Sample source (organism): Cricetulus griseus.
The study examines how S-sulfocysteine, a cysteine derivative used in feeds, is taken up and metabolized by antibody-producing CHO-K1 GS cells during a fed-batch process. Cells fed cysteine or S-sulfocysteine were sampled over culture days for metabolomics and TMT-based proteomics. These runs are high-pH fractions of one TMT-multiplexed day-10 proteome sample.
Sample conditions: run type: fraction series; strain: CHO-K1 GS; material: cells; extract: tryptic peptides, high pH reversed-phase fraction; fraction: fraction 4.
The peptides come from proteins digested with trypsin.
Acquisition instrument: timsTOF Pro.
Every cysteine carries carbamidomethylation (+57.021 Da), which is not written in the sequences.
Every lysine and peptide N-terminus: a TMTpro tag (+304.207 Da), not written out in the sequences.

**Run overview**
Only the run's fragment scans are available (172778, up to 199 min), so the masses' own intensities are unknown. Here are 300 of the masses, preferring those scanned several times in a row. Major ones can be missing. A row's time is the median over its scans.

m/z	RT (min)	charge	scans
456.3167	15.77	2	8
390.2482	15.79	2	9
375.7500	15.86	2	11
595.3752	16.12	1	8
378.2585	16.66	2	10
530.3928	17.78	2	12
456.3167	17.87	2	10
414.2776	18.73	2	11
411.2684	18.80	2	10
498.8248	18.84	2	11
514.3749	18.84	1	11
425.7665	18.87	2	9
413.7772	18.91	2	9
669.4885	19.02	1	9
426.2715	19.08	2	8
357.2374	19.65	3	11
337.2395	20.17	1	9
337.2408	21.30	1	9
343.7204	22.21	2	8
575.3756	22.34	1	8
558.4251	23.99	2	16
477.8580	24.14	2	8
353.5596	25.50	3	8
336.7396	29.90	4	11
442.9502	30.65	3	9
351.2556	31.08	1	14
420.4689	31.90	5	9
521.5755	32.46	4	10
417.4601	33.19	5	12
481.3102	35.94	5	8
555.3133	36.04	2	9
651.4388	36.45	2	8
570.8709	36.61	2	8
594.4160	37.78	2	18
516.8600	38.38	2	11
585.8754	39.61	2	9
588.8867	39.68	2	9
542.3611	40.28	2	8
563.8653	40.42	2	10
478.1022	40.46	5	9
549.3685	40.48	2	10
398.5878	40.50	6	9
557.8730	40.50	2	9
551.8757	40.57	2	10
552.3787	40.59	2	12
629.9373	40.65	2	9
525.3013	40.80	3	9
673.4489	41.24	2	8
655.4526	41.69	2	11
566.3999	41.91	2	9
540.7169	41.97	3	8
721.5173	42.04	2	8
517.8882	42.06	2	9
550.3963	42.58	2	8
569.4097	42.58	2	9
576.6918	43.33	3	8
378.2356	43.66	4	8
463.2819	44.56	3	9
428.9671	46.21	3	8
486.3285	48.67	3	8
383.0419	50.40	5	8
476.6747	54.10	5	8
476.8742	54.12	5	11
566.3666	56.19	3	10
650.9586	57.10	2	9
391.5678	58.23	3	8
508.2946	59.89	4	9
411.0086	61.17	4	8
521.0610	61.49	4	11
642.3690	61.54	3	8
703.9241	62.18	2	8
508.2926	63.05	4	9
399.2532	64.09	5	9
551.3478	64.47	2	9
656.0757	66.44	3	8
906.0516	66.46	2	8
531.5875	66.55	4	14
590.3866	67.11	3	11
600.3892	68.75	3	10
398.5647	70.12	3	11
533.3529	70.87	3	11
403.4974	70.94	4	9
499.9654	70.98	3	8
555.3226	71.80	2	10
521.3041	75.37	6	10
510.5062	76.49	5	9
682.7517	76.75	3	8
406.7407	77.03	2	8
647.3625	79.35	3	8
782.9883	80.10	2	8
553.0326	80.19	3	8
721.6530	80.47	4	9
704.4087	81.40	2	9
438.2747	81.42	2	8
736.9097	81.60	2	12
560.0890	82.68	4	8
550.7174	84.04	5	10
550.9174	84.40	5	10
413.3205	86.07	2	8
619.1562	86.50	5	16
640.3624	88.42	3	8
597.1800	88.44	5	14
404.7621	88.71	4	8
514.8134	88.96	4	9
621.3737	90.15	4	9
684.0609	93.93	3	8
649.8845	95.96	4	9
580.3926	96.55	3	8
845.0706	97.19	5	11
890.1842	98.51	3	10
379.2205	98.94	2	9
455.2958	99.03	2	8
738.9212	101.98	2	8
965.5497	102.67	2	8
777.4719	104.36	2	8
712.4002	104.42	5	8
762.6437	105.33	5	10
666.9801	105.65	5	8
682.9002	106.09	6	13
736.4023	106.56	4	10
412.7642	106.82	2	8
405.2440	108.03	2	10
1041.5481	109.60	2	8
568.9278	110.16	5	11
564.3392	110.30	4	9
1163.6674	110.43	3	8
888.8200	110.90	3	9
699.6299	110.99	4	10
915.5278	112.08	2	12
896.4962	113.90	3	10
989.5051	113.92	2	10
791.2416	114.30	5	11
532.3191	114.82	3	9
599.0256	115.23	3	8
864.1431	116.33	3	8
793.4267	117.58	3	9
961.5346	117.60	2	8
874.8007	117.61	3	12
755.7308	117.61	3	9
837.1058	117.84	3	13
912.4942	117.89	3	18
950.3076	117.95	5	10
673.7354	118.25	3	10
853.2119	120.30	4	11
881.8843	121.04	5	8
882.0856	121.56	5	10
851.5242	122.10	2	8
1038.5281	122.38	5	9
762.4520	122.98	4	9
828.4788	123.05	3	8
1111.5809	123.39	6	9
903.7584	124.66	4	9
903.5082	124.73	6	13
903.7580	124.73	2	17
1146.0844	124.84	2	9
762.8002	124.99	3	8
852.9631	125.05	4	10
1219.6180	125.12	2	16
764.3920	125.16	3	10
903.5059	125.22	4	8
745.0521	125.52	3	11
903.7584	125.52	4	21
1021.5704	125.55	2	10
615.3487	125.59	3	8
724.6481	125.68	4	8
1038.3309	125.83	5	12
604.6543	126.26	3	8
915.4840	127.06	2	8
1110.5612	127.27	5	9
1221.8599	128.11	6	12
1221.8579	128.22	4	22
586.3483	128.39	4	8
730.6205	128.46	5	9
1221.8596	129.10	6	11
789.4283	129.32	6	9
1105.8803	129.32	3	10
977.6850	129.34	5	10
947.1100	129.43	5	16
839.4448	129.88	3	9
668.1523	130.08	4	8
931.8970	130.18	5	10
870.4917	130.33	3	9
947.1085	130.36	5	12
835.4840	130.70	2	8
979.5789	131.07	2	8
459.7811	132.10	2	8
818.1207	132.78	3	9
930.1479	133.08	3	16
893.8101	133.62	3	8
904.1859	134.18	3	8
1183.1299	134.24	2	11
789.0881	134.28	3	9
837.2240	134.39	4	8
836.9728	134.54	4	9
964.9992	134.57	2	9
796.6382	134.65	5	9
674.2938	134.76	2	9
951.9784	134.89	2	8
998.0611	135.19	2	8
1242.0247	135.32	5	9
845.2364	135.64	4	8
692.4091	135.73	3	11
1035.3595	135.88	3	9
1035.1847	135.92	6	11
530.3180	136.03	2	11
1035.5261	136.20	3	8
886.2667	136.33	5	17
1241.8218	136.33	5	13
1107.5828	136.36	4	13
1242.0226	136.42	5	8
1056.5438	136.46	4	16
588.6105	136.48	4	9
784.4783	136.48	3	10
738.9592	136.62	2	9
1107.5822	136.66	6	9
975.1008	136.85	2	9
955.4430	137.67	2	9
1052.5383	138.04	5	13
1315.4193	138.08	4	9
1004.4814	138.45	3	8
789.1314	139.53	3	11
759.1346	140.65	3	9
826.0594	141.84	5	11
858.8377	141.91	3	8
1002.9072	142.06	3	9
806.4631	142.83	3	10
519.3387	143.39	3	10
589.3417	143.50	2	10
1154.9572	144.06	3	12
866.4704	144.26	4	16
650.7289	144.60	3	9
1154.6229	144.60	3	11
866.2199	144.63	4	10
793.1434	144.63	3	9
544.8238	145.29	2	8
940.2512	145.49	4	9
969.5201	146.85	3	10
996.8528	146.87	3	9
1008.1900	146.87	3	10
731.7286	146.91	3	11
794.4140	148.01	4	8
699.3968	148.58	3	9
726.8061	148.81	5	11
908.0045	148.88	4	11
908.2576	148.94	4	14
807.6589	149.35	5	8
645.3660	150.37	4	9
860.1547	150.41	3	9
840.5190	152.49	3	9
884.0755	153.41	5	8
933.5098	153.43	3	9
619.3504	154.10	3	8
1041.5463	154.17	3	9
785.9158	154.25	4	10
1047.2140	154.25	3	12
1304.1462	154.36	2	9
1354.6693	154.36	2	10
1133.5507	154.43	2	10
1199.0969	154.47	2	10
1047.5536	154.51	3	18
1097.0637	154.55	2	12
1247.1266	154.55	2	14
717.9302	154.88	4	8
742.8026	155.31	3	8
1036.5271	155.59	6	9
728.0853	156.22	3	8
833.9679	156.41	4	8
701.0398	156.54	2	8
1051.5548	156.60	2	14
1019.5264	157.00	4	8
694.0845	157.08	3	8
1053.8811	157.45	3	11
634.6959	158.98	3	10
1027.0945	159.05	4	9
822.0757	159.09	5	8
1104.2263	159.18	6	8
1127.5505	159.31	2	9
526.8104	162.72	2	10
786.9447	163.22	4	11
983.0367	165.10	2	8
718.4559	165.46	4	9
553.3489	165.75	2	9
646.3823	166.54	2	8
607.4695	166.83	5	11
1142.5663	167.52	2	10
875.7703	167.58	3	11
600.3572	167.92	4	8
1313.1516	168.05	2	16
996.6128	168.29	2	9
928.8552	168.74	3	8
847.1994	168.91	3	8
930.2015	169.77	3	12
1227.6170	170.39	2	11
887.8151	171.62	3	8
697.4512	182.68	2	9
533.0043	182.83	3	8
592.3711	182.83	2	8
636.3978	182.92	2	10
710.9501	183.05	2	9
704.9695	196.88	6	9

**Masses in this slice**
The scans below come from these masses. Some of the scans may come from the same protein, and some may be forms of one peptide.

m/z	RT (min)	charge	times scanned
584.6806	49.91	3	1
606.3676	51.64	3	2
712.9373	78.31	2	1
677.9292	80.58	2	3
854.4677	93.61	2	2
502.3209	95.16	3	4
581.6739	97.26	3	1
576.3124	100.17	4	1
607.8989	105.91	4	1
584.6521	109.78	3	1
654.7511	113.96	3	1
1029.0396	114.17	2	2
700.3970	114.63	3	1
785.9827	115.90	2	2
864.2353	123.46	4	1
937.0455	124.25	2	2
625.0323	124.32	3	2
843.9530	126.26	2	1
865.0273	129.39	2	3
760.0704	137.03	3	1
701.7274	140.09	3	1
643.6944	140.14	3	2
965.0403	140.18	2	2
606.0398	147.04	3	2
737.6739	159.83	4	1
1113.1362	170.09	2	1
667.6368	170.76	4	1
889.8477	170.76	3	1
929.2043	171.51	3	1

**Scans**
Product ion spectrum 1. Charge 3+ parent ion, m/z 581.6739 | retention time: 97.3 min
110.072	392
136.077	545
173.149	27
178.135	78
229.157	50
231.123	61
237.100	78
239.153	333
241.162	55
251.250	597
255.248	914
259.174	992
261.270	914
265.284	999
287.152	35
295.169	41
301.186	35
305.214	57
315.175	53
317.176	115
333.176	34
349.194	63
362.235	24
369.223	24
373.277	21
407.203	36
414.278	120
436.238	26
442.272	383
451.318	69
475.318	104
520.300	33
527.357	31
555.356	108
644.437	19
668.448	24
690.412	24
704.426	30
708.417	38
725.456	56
ID: HIIGYFEQK (prob. 99%)
Interpreted peaks:
mz,ion
136.077,Imm-Y
110.072,Imm-H
442.272,b1+
414.278,a1+
555.356,b2+
451.318,y1+
305.214,tag ion
725.456,b4+
708.417,y3+
527.357,a2+
690.412,y3-H2O+

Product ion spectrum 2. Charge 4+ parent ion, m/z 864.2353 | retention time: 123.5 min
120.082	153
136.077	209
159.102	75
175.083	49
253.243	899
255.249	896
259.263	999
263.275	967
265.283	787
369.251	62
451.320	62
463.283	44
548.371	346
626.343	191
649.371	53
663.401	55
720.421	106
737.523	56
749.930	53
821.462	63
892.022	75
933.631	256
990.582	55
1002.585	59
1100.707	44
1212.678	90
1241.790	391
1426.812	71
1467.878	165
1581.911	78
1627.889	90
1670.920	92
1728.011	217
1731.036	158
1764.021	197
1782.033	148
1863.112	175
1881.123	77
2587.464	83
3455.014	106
ID: KPVPPNPENLSVVCFTSGTTGDPK (prob. 90%)
Interpreted peaks:
mz,ion
1241.790,b6+
548.371,y2+
933.631,b3+
1764.021,b11-H2O+
1863.112,b12-H2O+
1467.878,b8+
120.082,Imm-F
1782.033,b11+
720.421,y4+
1581.911,b9+
1881.123,b12+
821.462,y5+
451.320,y1+
737.523,b1+
990.582,b13++
663.401,y3+

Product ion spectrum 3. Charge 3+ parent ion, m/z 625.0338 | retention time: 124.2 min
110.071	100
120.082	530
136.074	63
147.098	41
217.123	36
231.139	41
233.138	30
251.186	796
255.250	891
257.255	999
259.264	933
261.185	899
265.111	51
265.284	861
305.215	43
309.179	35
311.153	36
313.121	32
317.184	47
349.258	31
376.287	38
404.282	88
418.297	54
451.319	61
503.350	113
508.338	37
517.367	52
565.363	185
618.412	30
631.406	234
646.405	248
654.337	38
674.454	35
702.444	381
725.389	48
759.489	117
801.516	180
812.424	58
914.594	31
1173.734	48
ID: VVQAVIFSCGGK (prob. 99%)
Interpreted peaks:
mz,ion
120.082,Imm-F
702.444,b4+
631.406,b3+
565.363,y3+
801.516,b5+
503.350,b2+
404.282,b1+
451.319,y1+
812.424,y5+
725.389,y4+
305.215,tag ion
376.287,a1+
508.338,y2+
674.454,a4+
914.594,b6+

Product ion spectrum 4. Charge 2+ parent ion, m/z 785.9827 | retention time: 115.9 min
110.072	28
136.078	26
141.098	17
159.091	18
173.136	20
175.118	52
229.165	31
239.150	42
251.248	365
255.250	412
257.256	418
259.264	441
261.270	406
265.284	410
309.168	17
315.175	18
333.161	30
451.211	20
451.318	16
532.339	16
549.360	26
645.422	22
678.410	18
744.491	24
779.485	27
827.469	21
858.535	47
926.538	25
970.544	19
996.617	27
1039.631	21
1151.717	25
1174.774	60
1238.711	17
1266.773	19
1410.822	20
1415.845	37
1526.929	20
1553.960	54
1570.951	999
ID: NIIVNPQTVLR (prob. 90%)
Interpreted peaks:
mz,ion
1570.951,precursor+
175.118,y1+
858.535,b5+
926.538,y8+
744.491,b4+
645.422,b3+
827.469,y7+
1039.631,y9+
532.339,b2+

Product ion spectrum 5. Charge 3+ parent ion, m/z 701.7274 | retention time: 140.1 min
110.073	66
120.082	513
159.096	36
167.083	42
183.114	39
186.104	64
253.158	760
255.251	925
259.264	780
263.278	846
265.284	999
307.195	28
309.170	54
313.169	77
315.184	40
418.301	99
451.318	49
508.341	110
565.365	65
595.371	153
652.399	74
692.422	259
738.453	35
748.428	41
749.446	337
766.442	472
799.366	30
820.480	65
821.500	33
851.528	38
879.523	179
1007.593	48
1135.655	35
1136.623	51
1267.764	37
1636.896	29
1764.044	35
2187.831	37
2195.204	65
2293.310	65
ID: LFSNLQEFAGPSGK (prob. 99%)
Interpreted peaks:
mz,ion
120.082,Imm-F
766.442,b4+
749.446,y5+
692.422,y4+
879.523,b5+
595.371,y3+
508.341,y2+
418.301,b1+
652.399,b3+
565.365,b2+
820.480,y6+
1136.623,b7+
451.318,y1+
1007.593,b6+
748.428,b4-H2O+
851.528,a5+

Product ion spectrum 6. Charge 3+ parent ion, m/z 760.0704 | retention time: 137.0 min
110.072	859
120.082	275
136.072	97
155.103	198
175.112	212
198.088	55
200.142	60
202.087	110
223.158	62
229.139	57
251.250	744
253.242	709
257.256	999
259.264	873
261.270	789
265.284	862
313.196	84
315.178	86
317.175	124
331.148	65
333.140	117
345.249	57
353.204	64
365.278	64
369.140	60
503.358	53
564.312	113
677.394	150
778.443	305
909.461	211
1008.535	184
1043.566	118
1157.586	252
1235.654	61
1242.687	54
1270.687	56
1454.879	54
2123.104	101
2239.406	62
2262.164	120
ID: GAMITHQNIVSNMAAFLR (prob. 90%)
Interpreted peaks:
mz,ion
110.072,Imm-H
778.443,b5+
120.082,Imm-F
909.461,y8+
1008.535,y9+
677.394,b4+
1043.566,b7+
564.312,b3+
1235.654,y11+
1270.687,b9+
1242.687,a9+

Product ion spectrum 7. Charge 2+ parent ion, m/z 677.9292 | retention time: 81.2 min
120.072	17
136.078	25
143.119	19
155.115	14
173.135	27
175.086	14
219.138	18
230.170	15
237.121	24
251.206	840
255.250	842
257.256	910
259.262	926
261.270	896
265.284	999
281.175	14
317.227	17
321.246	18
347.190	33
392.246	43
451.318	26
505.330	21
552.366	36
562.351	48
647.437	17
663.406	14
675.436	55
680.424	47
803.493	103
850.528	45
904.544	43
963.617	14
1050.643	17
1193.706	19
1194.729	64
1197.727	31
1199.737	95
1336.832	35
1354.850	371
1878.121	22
ID: SLGLQTK (prob. 90%)
Interpreted peaks:
mz,ion
1354.850,precursor+
803.493,b5+
675.436,b4+
562.351,b3+
680.424,y3+
850.528,y5+
904.544,b6+
392.246,b1+
552.366,y2+
451.318,y1+
505.330,b2+
647.437,a4+
963.617,y6+
663.406,y3-NH3+

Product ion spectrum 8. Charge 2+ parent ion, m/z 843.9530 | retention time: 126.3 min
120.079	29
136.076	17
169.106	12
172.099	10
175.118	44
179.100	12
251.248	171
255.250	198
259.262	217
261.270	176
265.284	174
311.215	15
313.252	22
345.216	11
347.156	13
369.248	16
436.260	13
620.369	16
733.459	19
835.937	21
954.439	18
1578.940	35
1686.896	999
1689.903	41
ID: MALLASNSCFIR (prob. 90%)
Interpreted peaks:
mz,ion
1686.896,precursor+
175.118,y1+
120.079,Imm-F
733.459,b4+
954.439,y8+
620.369,b3+
436.260,b1+

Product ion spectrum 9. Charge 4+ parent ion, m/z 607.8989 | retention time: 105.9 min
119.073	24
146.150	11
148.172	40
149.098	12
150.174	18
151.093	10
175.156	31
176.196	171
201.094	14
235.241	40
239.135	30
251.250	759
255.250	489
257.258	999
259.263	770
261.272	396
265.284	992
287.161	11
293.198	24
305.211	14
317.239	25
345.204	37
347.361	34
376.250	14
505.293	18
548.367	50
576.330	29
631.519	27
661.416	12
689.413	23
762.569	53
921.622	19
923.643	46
ID: AEAIKDLVKPK (prob. 90%)
Interpreted peaks:
mz,ion
548.367,y2+
576.330,b3+
689.413,b4+
505.293,b2+
305.211,tag ion
376.250,b1+
661.416,a4+

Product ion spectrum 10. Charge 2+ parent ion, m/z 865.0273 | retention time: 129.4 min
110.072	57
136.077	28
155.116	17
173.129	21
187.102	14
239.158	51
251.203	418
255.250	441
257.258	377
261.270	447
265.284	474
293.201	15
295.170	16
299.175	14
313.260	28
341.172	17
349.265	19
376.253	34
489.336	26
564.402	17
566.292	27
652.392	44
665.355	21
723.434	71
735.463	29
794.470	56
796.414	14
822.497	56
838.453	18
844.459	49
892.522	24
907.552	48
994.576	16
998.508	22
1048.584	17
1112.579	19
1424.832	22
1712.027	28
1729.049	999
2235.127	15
ID: AIYAALSGNLK (prob. 90%)
Interpreted peaks:
mz,ion
1729.049,precursor+
723.434,b4+
822.497,y5+
794.470,b5+
907.552,b6+
652.392,b3+
376.253,b1+
735.463,y4+
136.077,Imm-Y
489.336,b2+
564.402,y2+
994.576,b7+

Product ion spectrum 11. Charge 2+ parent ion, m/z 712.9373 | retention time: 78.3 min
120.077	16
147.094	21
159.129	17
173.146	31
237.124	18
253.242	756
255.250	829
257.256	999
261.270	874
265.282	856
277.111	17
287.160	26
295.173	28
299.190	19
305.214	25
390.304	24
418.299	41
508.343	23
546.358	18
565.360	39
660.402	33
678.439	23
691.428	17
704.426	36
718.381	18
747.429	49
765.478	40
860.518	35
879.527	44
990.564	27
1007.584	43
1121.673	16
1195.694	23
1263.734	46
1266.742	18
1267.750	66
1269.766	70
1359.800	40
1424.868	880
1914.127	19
ID: IQNSLGGK (prob. 90%)
Interpreted peaks:
mz,ion
1424.868,precursor+
747.429,b4+
879.527,y6+
1007.584,y7+
418.299,b1+
765.478,y5+
565.360,y3+
704.426,precursor-NH3++
860.518,b5+
660.402,b3+
990.564,y7-NH3+
305.214,tag ion
390.304,a1+
508.343,y2+
546.358,b2+

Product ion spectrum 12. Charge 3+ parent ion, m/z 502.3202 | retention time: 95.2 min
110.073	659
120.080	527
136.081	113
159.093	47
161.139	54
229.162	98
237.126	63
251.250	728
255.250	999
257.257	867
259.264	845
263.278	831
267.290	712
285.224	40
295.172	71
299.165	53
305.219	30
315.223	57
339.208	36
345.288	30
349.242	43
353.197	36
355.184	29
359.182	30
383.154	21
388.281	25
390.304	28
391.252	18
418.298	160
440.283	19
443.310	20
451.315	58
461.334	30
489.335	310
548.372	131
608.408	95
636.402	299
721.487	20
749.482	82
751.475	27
ID: LAFIAHPK (prob. 99%)
Interpreted peaks:
mz,ion
110.073,Imm-H
120.080,Imm-F
489.335,b2+
636.402,b3+
418.298,b1+
548.372,y2+
608.408,a3+
749.482,b4+
451.315,y1+
390.304,a1+
721.487,a4+

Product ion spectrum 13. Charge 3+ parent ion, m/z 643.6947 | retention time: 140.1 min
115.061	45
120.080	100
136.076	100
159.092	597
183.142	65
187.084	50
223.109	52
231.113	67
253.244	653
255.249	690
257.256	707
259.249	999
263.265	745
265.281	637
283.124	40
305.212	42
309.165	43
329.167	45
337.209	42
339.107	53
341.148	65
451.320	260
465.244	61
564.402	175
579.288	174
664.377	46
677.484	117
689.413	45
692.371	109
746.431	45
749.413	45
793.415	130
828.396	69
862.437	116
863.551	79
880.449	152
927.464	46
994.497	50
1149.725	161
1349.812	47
ID: CNLTSWGELLK (prob. 99%)
Interpreted peaks:
mz,ion
159.092,Imm-W
451.320,y1+
564.402,y2+
579.288,b2+
880.449,b5+
793.415,b4+
677.484,y3+
862.437,b5-H2O+
692.371,b3+
863.551,y5+
465.244,b1+
664.377,a3+
305.212,tag ion

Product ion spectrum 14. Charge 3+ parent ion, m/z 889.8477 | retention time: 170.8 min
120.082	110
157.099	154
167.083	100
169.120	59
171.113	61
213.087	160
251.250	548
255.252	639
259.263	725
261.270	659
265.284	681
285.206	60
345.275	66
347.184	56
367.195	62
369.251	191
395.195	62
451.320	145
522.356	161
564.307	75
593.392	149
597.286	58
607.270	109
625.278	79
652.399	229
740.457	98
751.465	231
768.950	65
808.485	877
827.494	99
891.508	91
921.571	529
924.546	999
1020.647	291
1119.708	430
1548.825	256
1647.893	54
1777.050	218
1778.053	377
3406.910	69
ID: SFLVGIVVPDPDSLPSFAAK (prob. 99%)
Interpreted peaks:
mz,ion
924.546,y6+
808.485,b5+
921.571,b6+
1119.708,b8+
1020.647,b7+
1548.825,y12+
751.465,b4+
652.399,b3+
369.251,internal-VGIV
522.356,y2+
213.087,internal-PD
593.392,y3+
451.320,y1+
120.082,Imm-F
827.494,y5+
740.457,y4+
625.278,internal-PDPDSL
171.113,internal-GI
597.286,internal-PDSLPS
1647.893,y13+

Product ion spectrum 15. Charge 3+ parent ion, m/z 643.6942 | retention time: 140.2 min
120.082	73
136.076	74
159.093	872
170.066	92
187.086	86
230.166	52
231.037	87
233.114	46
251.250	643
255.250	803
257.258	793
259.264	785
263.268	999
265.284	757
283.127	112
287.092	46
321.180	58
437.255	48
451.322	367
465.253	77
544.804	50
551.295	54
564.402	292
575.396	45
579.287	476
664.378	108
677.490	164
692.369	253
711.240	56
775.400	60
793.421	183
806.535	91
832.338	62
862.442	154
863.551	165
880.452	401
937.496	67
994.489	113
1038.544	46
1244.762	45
Same precursor as scan 13 and at about the same time. Shared peaks include that scan's b2+, b3+, b4+, b5+, y1+, y2+, y3+ and y5+.
ID: CNLTSWGELLK (prob. 99%)
Interpreted peaks:
mz,ion
159.093,Imm-W
579.287,b2+
880.452,b5+
451.322,y1+
564.402,y2+
692.369,b3+
793.421,b4+
863.551,y5+
677.490,y3+
862.442,b5-H2O+
664.378,a3+
806.535,y4+
465.253,b1+
775.400,b4-H2O+
551.295,a2+
437.255,a1+

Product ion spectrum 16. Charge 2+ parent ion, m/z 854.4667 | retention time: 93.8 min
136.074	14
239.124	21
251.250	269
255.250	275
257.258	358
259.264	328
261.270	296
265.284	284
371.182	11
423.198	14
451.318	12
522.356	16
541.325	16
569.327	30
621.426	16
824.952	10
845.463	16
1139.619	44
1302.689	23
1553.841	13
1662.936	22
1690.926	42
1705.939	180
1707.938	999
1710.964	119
ID: TYPNCFVAK (prob. 90%)
Interpreted peaks:
mz,ion
1707.938,precursor+
1139.619,y7+
569.327,b2+
1302.689,y8+
845.463,precursor-H2O++
522.356,y2+
621.426,y3+
541.325,a2+
136.074,Imm-Y
451.318,y1+

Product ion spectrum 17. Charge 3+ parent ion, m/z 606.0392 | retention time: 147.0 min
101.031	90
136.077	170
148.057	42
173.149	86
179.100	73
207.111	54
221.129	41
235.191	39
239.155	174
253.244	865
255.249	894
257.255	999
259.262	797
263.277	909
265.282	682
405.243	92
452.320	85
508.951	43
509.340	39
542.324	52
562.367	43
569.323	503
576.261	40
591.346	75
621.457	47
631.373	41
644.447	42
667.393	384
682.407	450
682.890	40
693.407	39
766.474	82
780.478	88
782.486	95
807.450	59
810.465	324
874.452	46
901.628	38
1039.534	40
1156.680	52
ID: TYIQLLISEK (prob. 98%)
Interpreted peaks:
mz,ion
569.323,b2+
682.407,b3+
667.393,y3+
810.465,b4+
136.077,Imm-Y
780.478,y4+

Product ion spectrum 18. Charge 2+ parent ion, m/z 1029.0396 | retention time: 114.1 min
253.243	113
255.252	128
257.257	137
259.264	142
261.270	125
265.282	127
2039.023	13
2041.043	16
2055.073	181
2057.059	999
ID: FTVMYNEQMASK (prob. 60%)
Interpreted peaks:
mz,ion
2057.059,precursor+

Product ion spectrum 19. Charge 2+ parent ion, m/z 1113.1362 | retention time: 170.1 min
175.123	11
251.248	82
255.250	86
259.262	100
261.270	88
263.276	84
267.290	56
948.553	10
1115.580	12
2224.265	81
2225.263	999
ID: VMITGAAPISTPVLTFFR (prob. 60%)
Interpreted peaks:
mz,ion
2225.263,precursor+
948.553,b7+

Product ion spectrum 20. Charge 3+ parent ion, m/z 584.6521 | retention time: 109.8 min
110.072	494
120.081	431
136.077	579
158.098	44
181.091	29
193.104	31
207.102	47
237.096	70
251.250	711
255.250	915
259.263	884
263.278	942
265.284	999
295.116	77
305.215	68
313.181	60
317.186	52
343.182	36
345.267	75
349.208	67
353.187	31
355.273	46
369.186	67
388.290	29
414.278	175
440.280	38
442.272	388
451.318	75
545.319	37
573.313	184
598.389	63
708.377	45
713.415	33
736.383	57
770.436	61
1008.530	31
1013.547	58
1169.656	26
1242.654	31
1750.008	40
ID: HMYVFGDFK (prob. 99%)
Interpreted peaks:
mz,ion
136.077,Imm-Y
110.072,Imm-H
120.081,Imm-F
442.272,b1+
573.313,b2+
414.278,a1+
451.318,y1+
305.215,tag ion
598.389,y2+
770.436,y4+
736.383,b3+
708.377,a3+
545.319,a2+
713.415,y3+

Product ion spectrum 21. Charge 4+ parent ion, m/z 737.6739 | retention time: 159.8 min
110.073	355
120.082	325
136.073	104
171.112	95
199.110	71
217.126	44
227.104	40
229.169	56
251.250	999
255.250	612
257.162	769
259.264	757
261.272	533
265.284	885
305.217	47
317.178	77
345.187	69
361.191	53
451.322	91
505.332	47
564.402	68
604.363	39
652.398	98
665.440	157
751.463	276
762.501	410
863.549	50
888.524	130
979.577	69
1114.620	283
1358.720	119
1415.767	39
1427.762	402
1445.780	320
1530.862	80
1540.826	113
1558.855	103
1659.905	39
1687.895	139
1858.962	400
ID: SIFVHPEPFSIENGLLTPTLK (prob. 99%)
Interpreted peaks:
mz,ion
762.501,y4+
1427.762,b10-H2O+
1858.962,b14+
110.073,Imm-H
120.082,Imm-F
1445.780,b10+
1114.620,b7+
751.463,b4+
1687.895,b12+
888.524,b5+
1558.855,b11+
652.398,b3+
171.112,internal-GL
451.322,y1+
1530.862,a11+
564.402,y2+
863.549,y5+
505.332,b2+
227.104,internal-PE
1659.905,a12+

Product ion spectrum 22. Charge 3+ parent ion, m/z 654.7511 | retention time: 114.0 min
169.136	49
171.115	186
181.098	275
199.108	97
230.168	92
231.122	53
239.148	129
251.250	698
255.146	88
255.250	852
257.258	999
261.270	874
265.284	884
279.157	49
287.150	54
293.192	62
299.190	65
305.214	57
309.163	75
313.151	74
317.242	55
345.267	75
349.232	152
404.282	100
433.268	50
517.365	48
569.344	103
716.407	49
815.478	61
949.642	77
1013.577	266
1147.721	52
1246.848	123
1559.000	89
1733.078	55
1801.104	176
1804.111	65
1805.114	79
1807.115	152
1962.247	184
ID: VLKPTVFPTVPR (prob. 90%)
Interpreted peaks:
mz,ion
1013.577,y9+
1962.247,precursor+
1246.848,b6+
569.344,y5+
404.282,b1+
255.146,y2-NH3+
815.478,y7+
305.214,tag ion
716.407,y6+
517.365,b2+

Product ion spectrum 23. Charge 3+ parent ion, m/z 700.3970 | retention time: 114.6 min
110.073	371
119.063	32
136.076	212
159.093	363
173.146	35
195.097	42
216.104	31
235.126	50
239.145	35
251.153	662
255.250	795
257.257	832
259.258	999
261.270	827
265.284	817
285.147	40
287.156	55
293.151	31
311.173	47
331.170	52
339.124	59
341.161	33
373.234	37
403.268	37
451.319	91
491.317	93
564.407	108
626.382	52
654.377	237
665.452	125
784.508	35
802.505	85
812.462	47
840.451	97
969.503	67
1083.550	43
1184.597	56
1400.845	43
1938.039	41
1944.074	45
ID: SVYWENTLHTLK (prob. 99%)
Interpreted peaks:
mz,ion
110.073,Imm-H
159.093,Imm-W
654.377,b3+
136.076,Imm-Y
665.452,y3+
564.407,y2+
840.451,b4+
491.317,b2+
451.319,y1+
802.505,y4+
969.503,b5+
1184.597,b7+
626.382,a3+
812.462,a4+
1083.550,b6+
784.508,y4-H2O+

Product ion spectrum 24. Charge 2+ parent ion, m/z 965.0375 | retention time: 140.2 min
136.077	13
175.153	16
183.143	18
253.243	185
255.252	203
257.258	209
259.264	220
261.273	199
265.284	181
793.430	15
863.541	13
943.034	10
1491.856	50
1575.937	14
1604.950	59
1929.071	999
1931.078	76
ID: CNLTSWGELLK (prob. 60%)
Interpreted peaks:
mz,ion
1929.071,precursor+
793.430,b4+
863.541,y5+

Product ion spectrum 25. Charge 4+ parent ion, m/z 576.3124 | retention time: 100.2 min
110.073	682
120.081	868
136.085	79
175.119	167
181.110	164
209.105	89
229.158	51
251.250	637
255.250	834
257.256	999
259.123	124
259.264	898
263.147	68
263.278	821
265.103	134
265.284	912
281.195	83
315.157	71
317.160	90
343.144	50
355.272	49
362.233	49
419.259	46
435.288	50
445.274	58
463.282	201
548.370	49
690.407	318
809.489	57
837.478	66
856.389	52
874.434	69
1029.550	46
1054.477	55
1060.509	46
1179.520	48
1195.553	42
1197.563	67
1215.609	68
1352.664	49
ID: GTINFLHADCDKFR (prob. 99%)
Interpreted peaks:
mz,ion
120.081,Imm-F
110.073,Imm-H
690.407,b4+
463.282,b2+
175.119,y1+
1215.609,y7+
837.478,b5+
445.274,b2-H2O+
435.288,a2+
1352.664,y8+
548.370,a3+
362.233,b1+
1029.550,y5+

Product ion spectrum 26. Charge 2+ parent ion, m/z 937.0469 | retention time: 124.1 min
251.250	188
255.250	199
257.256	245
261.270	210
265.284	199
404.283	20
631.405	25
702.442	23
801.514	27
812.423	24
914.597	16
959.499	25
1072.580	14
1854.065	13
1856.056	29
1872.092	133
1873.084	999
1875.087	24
Same neutral mass as scan 3, at another charge and at about the same time. The peaks in common include scan 3's b1+, b3+, b4+, b5+, b6+ and y5+.
ID: VVQAVIFSCGGK (prob. 90%)
Interpreted peaks:
mz,ion
1873.084,precursor+
801.514,b5+
959.499,y6+
631.405,b3+
812.423,y5+
702.442,b4+
404.283,b1+
914.597,b6+
1072.580,y7+

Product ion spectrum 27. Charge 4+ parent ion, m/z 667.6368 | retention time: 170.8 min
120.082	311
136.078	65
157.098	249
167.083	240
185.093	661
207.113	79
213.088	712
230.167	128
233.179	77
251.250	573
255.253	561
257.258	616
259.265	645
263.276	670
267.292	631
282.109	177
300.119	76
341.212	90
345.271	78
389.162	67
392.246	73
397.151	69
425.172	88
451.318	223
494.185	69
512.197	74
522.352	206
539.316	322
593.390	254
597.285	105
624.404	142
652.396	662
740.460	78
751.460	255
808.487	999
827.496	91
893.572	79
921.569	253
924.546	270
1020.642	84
The same neutral mass as scan 14, at another charge and at about the same time. Recurring here: scan 14's b6+, b7+, y1+, y2+, y3+, y4+, y5+ and y6+.
ID: SFLVGIVVPDPDSLPSFAAK (prob. 99%)
Interpreted peaks:
mz,ion
808.487,b5+
652.396,b3+
539.316,b2+
120.082,Imm-F
924.546,y6+
751.460,b4+
593.390,y3+
921.569,b6+
451.318,y1+
522.352,y2+
282.109,internal-PDS-H2O
624.404,a3+
597.285,internal-PDSLPS
827.496,y5+
1020.642,b7+
893.572,a6+
740.460,y4+
300.119,internal-PDS
512.197,internal-PDPDS
392.246,b1+

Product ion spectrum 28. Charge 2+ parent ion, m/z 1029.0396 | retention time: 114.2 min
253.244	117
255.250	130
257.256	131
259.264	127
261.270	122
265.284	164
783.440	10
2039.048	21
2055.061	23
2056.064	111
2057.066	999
ID: FTVMYNEQMASK (prob. 60%)
Interpreted peaks:
mz,ion
2057.066,precursor+
783.440,b4+

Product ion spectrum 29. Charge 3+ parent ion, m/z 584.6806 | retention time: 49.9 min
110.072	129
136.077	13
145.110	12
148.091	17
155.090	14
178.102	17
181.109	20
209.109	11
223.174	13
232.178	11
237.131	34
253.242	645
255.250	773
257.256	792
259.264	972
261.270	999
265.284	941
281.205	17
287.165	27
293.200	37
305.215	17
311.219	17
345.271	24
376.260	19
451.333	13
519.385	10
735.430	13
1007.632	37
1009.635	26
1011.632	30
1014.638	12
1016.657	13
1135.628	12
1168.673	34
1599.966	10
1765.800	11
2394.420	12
ID: VQGEAQKVER (prob. 60%)
Interpreted peaks:
mz,ion
305.215,tag ion

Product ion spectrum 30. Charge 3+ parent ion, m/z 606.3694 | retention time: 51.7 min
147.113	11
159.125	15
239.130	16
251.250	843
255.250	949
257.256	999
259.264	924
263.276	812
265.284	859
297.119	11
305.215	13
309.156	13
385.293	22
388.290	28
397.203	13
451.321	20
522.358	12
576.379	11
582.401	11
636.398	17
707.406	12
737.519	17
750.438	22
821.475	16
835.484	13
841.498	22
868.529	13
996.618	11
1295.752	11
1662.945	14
ID: KMQANNAK (prob. 90%)
Interpreted peaks:
mz,ion
750.438,y4+
451.321,y1+
737.519,b1+
636.398,y3+
821.475,y5+
305.215,tag ion
522.358,y2+
996.618,b3+
1295.752,b6+

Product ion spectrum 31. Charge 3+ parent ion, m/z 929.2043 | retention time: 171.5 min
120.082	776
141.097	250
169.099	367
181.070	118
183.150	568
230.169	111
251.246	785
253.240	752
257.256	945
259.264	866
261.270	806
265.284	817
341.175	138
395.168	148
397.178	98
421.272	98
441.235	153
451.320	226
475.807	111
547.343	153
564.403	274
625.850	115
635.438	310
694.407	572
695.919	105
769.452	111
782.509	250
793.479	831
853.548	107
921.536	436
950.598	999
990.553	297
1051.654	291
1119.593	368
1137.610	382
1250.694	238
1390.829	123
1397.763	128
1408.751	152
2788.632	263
ID: no confident match

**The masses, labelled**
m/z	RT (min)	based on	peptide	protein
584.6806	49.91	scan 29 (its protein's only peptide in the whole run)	VQGEAQKVER (uncertain)	IQ motif and SEC7 domain-containing protein 2 isoform X5 (A0A9J7GP66), if the peptide is right (rests on one peptide)
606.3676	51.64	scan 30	KMQANNAK	Large ribosomal subunit protein eL29 (A0A061I857)
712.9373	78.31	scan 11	IQNSLGGK	Acsl5
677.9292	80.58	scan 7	SLGLQTK	Nup107
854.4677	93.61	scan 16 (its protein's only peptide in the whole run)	TYPNCFVAK	Deptor (rests on one peptide)
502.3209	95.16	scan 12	LAFIAHPK	Large ribosomal subunit protein eL29 (A0A061I857)
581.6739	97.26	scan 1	HIIGYFEQK	Erp44
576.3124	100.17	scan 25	GTINFLHADCDKFR	Erp44
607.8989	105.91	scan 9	AEAIKDLVKPK	Large ribosomal subunit protein eL29 (A0A061I857)
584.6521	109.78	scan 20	HMYVFGDFK	Erp44
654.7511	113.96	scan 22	VLKPTVFPTVPR	Acsl5
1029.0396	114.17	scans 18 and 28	FTVMYNEQMASK (uncertain)	Tmt1a, if the peptide is right
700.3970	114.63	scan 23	SVYWENTLHTLK	Nup107
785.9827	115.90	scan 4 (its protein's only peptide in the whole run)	NIIVNPQTVLR	Mrpl21 (rests on one peptide)
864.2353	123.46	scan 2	KPVPPNPENLSVVCFTSGTTGDPK	Acsl5
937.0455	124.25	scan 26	VVQAVIFSCGGK	Acsl5
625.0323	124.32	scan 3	VVQAVIFSCGGK	Acsl5
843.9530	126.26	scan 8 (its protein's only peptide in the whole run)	MALLASNSCFIR	Frg1 (rests on one peptide)
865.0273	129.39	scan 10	AIYAALSGNLK	Nup107
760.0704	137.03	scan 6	GAMITHQNIVSNMAAFLR	Acsl5
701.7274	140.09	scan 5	LFSNLQEFAGPSGK	Tmt1a
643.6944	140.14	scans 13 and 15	CNLTSWGELLK	guanidinoacetate N-methyltransferase (G3HF75)
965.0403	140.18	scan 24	CNLTSWGELLK (uncertain)	guanidinoacetate N-methyltransferase (G3HF75), if the peptide is right
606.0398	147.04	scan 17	TYIQLLISEK	Nup107
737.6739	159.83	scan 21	SIFVHPEPFSIENGLLTPTLK	Acsl5
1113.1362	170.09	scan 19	VMITGAAPISTPVLTFFR (uncertain)	Acsl5, if the peptide is right
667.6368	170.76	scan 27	SFLVGIVVPDPDSLPSFAAK	Acsl5
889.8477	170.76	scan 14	SFLVGIVVPDPDSLPSFAAK	Acsl5
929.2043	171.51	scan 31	unlabelled	-

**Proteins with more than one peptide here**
- Scans 1, 20 and 25: 3 peptides of Endoplasmic reticulum resident protein 44 (Erp44, A0A8C2MU28). These scans cover residues 162-170, 292-305 and 328-336 of its 406 residues.
- Scans 2, 3, 6, 11, 14, 21, 22, 26 and 27: 7 peptides of Long-chain-fatty-acid--CoA ligase (Acsl5, A0A8C2MK35). These scans cover residues 246-287, 314-325, 342-353, 405-412, 580-599 and 640-660 of its 683 residues. Scan 19 may belong here too.
- Scans 7, 10, 17 and 23: 4 peptides of Nuclear pore complex protein (Nup107, G3GY25). These scans cover residues 300-311, 432-442, 565-571 and 581-590 of its 931 residues.
- Scans 9, 12 and 30: 3 peptides of Large ribosomal subunit protein eL29 (H671_4g12093, A0A061I857). These scans cover residues 500-507, 513-523 and 540-547 of its 600 residues.